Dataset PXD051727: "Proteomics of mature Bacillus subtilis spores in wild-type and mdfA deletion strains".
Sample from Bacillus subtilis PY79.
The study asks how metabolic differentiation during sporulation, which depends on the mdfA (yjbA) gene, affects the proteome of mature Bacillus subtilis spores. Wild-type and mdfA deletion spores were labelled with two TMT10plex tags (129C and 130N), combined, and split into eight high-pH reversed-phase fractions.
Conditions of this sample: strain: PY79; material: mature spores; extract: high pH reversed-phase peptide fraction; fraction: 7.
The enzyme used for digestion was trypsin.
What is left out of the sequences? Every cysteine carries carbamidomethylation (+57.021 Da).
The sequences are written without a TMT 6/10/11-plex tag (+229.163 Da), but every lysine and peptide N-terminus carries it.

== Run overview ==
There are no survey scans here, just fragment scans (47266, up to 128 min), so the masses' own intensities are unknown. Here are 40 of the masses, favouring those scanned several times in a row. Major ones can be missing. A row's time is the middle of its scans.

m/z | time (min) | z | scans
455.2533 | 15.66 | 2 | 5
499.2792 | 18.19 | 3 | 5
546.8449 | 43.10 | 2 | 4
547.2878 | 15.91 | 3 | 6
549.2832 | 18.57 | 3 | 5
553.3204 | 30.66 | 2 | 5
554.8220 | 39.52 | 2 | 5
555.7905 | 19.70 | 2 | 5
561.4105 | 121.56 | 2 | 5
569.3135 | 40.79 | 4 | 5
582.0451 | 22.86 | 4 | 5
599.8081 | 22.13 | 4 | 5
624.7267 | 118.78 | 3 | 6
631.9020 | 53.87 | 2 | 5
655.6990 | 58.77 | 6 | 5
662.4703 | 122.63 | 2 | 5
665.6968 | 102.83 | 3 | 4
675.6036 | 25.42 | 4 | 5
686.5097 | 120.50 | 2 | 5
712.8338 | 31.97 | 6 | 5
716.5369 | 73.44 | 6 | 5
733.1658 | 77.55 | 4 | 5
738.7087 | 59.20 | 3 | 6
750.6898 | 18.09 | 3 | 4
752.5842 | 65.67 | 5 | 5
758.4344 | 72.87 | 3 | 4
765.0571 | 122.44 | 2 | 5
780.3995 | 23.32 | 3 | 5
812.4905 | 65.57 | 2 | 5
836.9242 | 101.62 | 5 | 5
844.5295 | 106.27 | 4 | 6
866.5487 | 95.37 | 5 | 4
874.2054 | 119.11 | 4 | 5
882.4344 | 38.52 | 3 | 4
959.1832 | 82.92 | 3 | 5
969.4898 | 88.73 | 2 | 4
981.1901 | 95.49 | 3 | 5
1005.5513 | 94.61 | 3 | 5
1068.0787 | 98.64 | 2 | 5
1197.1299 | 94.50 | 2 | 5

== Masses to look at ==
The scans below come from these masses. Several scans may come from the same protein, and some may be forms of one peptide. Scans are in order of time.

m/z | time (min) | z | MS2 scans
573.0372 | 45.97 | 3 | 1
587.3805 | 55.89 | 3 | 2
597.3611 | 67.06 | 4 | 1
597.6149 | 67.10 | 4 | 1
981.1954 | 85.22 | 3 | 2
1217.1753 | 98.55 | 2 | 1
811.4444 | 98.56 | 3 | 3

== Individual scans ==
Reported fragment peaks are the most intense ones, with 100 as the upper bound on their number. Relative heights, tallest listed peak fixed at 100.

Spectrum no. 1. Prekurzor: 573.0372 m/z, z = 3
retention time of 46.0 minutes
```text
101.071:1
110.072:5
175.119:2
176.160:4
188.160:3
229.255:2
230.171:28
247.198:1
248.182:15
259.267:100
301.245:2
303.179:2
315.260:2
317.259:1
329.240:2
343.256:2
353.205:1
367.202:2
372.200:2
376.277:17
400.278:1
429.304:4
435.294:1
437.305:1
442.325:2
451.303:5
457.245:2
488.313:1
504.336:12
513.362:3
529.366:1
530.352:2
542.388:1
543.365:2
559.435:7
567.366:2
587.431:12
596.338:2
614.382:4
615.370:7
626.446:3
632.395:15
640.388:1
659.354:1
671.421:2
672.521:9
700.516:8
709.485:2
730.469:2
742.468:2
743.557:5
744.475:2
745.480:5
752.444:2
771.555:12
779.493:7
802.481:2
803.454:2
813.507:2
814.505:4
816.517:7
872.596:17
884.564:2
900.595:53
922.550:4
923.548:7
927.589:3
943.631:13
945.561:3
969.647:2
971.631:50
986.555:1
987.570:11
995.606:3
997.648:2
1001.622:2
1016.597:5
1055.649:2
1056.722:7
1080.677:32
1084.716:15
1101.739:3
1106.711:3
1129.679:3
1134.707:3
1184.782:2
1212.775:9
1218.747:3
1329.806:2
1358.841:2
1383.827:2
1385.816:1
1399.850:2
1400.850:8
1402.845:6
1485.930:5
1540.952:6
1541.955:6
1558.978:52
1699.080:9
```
Candidate: KIAEAIQQK selected as M+1 99%
Protein: Dipeptide-binding protein DppE (dppE, P26906)
Identified fragments: 101.07 [imm. Q], 230.17 [cleaved tag], 376.28 [y1], 504.34 [y2], 559.44 [a1], 587.43 [b1], 614.38 [y3-H2O], 615.37 [y3-NH3], 632.40 [y3], 672.52 [a2], 700.52 [b2], 743.56 [a3], 745.48 [y4], 771.56 [b3], 816.52 [y5], 872.60 [a4], 900.60 [b4], 945.56 [y6], 971.63 [b5], 1016.60 [y7], 1056.72 [a6], 1084.72 [b6], 1129.68 [y8], 1184.78 [a7], 1212.78 [b7]

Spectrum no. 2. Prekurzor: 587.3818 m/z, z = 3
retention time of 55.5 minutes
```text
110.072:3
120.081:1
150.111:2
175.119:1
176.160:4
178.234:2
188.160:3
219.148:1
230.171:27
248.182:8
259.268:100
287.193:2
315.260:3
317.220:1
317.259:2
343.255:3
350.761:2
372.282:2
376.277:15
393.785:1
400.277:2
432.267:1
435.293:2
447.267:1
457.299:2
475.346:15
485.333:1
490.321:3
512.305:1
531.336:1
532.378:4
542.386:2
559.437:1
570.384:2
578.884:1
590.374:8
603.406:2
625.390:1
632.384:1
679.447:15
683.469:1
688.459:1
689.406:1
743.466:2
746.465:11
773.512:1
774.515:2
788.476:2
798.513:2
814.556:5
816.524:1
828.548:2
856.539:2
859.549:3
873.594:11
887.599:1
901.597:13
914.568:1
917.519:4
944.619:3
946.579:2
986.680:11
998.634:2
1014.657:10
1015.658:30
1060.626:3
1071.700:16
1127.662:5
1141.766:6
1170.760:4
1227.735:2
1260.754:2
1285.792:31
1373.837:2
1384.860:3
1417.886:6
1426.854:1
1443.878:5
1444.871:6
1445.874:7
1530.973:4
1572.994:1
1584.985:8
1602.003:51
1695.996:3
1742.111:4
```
Candidate: LKNSLGVDVK 99%
Protein: Dipeptide-binding protein DppE (dppE, P26906)
Identified fragments: 230.17 [cleaved tag], 315.26 [a1], 343.26 [b1], 350.76 [b2^2+], 376.28 [y1], 475.35 [y2], 590.37 [y3], 746.47 [y5], 814.56 [b3], 859.55 [y6], 873.59 [a4], 901.60 [b4], 946.58 [y7], 1060.63 [y8], 1071.70 [b6], 1170.76 [b7], 1285.79 [b8], 1384.86 [b9], 1417.89 [y9]

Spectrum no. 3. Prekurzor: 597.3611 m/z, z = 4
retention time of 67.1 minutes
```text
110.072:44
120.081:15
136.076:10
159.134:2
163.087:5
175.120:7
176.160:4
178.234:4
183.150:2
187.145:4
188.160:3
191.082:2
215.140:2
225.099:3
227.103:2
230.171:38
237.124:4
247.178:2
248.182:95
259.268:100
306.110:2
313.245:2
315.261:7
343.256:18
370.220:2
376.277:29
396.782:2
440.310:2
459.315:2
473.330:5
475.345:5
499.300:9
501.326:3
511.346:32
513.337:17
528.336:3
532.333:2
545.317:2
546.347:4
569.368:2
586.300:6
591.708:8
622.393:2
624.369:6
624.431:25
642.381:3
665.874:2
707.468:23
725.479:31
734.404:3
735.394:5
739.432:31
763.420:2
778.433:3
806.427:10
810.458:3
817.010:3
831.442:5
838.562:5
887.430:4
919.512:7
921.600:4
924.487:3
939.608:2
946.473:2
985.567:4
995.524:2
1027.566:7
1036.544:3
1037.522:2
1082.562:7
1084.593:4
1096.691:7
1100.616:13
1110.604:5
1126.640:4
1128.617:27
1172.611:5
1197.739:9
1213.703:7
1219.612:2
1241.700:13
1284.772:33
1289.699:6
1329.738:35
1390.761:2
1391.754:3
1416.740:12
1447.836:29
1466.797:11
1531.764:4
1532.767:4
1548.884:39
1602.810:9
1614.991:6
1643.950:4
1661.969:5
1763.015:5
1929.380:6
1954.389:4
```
Candidate: LPAITLTYSTKPEHK 99%
Protein: Dipeptide-binding protein DppE (dppE, P26906)
Identified fragments: 110.07 [imm. H], 136.08 [imm. Y], 187.15 [internal IT-CO], 215.14 [internal IT], 227.10 [internal PE], 230.17 [cleaved tag], 315.26 [a1], 343.26 [b1], 370.22 [y4^2+], 376.28 [y1], 440.31 [b2], 459.32 [internal TK], 511.35 [b3], 513.34 [y2], 528.34 [internal STK-H2O], 546.35 [internal STK], 624.37 [y3-H2O], 624.43 [b4], 642.38 [y3], 707.47 [b5-H2O], 725.48 [b5], 739.43 [y4], 838.56 [b6], 921.60 [b7-H2O], 939.61 [b7], 1096.69 [y5], 1197.74 [y6], 1284.77 [y7], 1447.84 [y8], 1548.88 [y9], 1643.95 [y10-H2O], 1661.97 [y10], 1763.02 [y11]

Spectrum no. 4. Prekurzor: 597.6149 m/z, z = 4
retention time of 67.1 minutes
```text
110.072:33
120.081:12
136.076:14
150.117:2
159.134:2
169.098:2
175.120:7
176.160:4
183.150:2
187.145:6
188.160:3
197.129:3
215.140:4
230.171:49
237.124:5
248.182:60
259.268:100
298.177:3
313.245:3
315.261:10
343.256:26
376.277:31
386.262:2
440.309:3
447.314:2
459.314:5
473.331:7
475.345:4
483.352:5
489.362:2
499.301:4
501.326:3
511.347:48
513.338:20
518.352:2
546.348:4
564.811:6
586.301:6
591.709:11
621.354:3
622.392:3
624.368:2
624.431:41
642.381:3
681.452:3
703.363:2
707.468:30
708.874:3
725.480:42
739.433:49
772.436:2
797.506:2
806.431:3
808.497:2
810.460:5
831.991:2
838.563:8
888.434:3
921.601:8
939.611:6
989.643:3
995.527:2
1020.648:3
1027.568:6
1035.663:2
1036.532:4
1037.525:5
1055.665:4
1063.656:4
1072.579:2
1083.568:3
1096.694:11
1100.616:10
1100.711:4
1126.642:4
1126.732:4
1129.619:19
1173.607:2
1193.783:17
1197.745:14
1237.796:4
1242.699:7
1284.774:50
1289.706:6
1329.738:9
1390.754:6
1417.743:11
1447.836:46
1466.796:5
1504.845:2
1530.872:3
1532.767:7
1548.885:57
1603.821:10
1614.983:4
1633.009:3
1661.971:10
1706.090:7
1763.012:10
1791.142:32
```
Candidate: LPAITLTYSTKPEHK selected as M+1 99%
Protein: Dipeptide-binding protein DppE (dppE, P26906)
Identified fragments: 110.07 [imm. H], 136.08 [imm. Y], 169.10 [internal PA], 187.15 [internal IT-CO], 197.13 [internal IT-H2O], 215.14 [internal IT], 230.17 [cleaved tag], 315.26 [a1], 343.26 [b1], 376.28 [y1], 440.31 [b2], 459.31 [internal TK], 483.35 [a3], 511.35 [b3], 513.34 [y2], 546.35 [internal STK], 624.37 [y3-H2O], 624.43 [b4], 642.38 [y3], 707.47 [b5-H2O], 725.48 [b5], 739.43 [y4], 838.56 [b6], 921.60 [b7-H2O], 939.61 [b7], 1096.69 [y5], 1197.75 [y6], 1284.77 [y7], 1447.84 [y8], 1530.87 [y9-H2O], 1548.89 [y9], 1661.97 [y10], 1763.01 [y11]

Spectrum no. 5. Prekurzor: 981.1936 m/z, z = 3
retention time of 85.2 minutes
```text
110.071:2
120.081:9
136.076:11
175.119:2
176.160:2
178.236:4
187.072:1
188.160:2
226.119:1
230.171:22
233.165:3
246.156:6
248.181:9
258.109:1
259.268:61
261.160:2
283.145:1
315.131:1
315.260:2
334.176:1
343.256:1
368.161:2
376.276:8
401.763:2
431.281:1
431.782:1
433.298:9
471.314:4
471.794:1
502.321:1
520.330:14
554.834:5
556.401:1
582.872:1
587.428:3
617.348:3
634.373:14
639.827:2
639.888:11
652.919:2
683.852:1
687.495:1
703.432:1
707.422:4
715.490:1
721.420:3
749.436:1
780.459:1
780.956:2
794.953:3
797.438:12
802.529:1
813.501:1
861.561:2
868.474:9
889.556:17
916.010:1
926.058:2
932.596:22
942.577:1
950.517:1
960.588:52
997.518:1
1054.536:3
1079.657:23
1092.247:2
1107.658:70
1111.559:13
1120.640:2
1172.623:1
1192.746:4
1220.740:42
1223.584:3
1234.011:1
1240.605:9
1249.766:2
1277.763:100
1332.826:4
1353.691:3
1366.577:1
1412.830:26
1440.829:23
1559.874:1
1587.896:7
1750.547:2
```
Candidate: KGASSAFLGYFIEGGEAYNSGK selected as M+1 99%
Protein: Dipeptide-binding protein DppE (dppE, P26906)
Identified fragments: 120.08 [imm. F], 136.08 [imm. Y], 187.07 [internal EG], 230.17 [cleaved tag], 233.17 [internal FL-CO], 258.11 [internal GEA], 261.16 [internal FL], 315.13 [internal GGEA], 334.18 [internal LGY], 368.16 [internal GYF], 376.28 [y1], 401.76 [b4^2+], 433.30 [y2], 471.79 [b6-H2O^2+], 502.32 [y3-H2O], 520.33 [y3], 587.43 [b1], 617.35 [y4-NH3], 634.37 [y4], 687.50 [a3], 715.49 [b3], 797.44 [y5], 861.56 [a5], 868.47 [y6], 889.56 [b5], 932.60 [a6], 942.58 [b6-H2O], 960.59 [b6], 997.52 [y7], 1054.54 [y8], 1079.66 [a7], 1107.66 [b7], 1111.56 [y9], 1192.75 [a8], 1220.74 [b8], 1223.58 [y10-NH3], 1240.61 [y10], 1249.77 [a9], 1277.76 [b9], 1353.69 [y11], 1412.83 [a10], 1440.83 [b10], 1587.90 [b11]

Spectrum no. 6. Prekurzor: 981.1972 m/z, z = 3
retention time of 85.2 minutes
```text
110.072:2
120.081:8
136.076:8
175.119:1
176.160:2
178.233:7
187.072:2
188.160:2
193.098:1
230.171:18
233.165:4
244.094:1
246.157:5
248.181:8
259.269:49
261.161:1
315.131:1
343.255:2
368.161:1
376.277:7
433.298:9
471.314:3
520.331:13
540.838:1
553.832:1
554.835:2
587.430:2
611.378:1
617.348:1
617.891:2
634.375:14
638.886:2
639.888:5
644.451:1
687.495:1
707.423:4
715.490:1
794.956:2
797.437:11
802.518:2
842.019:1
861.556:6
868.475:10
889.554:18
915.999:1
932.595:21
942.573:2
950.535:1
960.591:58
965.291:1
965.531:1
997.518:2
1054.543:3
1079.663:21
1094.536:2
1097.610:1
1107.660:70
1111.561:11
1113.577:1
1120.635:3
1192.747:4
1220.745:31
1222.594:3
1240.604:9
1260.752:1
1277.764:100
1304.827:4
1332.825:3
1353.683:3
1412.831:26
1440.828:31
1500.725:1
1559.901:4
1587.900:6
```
Candidate: KGASSAFLGYFIEGGEAYNSGK selected as M+1 99%
Protein: Dipeptide-binding protein DppE (dppE, P26906)
Identified fragments: 120.08 [imm. F], 136.08 [imm. Y], 187.07 [internal EG], 230.17 [cleaved tag], 233.17 [internal FL-CO], 244.09 [internal EGG], 261.16 [internal FL], 315.13 [internal GGEA], 368.16 [internal GYF], 376.28 [y1], 433.30 [y2], 520.33 [y3], 587.43 [b1], 617.35 [y4-NH3], 634.38 [y4], 644.45 [b2], 687.50 [a3], 715.49 [b3], 797.44 [y5], 802.52 [b4], 861.56 [a5], 868.48 [y6], 889.55 [b5], 932.60 [a6], 942.57 [b6-H2O], 960.59 [b6], 997.52 [y7], 1054.54 [y8], 1079.66 [a7], 1094.54 [y9-NH3], 1107.66 [b7], 1111.56 [y9], 1192.75 [a8], 1220.75 [b8], 1222.59 [y10-H2O], 1240.60 [y10], 1277.76 [b9], 1353.68 [y11], 1412.83 [a10], 1440.83 [b10], 1559.90 [a11], 1587.90 [b11]

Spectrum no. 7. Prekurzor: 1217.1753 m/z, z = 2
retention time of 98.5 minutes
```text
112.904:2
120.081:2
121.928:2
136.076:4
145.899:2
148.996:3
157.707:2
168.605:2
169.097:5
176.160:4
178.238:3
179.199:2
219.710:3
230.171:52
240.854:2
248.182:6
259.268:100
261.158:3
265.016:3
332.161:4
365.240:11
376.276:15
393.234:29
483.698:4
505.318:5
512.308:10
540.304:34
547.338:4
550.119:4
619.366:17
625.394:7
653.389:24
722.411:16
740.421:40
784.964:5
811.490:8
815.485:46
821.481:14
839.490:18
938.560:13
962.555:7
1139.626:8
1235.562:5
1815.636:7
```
Candidate: YFLSVVSNPAYFPVNEK selected as M+1 99%
Protein: Dipeptide-binding protein DppE (dppE, P26906)
Identified fragments: 120.08 [imm. F], 136.08 [imm. Y], 169.10 [internal PA], 230.17 [cleaved tag], 332.16 [internal PAY], 365.24 [a1], 376.28 [y1], 393.23 [b1], 505.32 [y2], 512.31 [a2], 540.30 [b2], 619.37 [y3], 625.39 [a3], 653.39 [b3], 722.41 [b4-H2O], 740.42 [b4], 811.49 [a5], 815.49 [y5], 821.48 [b5-H2O], 839.49 [b5], 938.56 [b6], 962.56 [y6], 1139.63 [b8]

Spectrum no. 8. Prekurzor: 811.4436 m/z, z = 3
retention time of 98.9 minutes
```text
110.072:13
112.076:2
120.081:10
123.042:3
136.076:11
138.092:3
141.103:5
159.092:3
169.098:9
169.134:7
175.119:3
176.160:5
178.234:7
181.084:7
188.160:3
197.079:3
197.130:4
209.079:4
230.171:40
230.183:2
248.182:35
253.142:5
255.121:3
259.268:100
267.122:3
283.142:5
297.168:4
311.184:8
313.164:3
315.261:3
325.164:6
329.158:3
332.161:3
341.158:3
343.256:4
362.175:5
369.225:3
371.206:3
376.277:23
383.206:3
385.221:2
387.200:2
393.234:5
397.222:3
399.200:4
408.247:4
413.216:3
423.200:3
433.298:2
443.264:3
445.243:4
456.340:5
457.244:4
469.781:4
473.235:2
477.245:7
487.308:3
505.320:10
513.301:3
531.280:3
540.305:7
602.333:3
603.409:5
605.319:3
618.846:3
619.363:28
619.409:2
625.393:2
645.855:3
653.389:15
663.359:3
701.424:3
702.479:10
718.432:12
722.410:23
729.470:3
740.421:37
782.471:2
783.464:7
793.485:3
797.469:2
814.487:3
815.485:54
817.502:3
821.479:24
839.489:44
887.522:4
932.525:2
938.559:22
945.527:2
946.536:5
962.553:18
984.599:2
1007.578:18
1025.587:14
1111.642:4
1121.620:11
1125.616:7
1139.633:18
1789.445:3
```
Candidate: YFLSVVSNPAYFPVNEK 99%
Protein: Dipeptide-binding protein DppE (dppE, P26906)
Identified fragments: 120.08 [imm. F], 136.08 [imm. Y], 141.10 [internal PA-CO], 169.10 [internal PA], 169.13 [internal PV-CO], 197.13 [internal PV], 230.17 [cleaved tag], 283.14 [internal NPA], 332.16 [internal PAY], 376.28 [y1], 393.23 [b1], 408.25 [y5^2+], 487.31 [y2-H2O], 505.32 [y2], 540.31 [b2], 602.33 [y3-NH3], 619.36 [y3], 625.39 [a3], 653.39 [b3], 718.43 [y4], 722.41 [b4-H2O], 740.42 [b4], 797.47 [y5-H2O], 815.49 [y5], 821.48 [b5-H2O], 839.49 [b5], 938.56 [b6], 945.53 [y6-NH3], 962.55 [y6], 1007.58 [b7-H2O], 1025.59 [b7], 1111.64 [a8], 1121.62 [b8-H2O], 1125.62 [y7], 1139.63 [b8]

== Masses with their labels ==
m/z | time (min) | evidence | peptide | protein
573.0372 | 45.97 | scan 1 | KIAEAIQQK selected as M+1 | dppE
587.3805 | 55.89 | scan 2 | LKNSLGVDVK | dppE
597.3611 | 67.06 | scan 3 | LPAITLTYSTKPEHK | dppE
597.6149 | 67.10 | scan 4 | LPAITLTYSTKPEHK selected as M+1 | dppE
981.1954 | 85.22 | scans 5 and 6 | KGASSAFLGYFIEGGEAYNSGK selected as M+1 | dppE
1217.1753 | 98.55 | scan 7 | YFLSVVSNPAYFPVNEK selected as M+1 | dppE
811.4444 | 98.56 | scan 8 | YFLSVVSNPAYFPVNEK | dppE

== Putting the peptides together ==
- Scans 1, 2, 3, 4, 5, 6, 7 and 8: 5 peptides of Dipeptide-binding protein DppE (dppE, P26906). These scans cover residues 137-158, 184-200 and 387-420 of its 543 residues.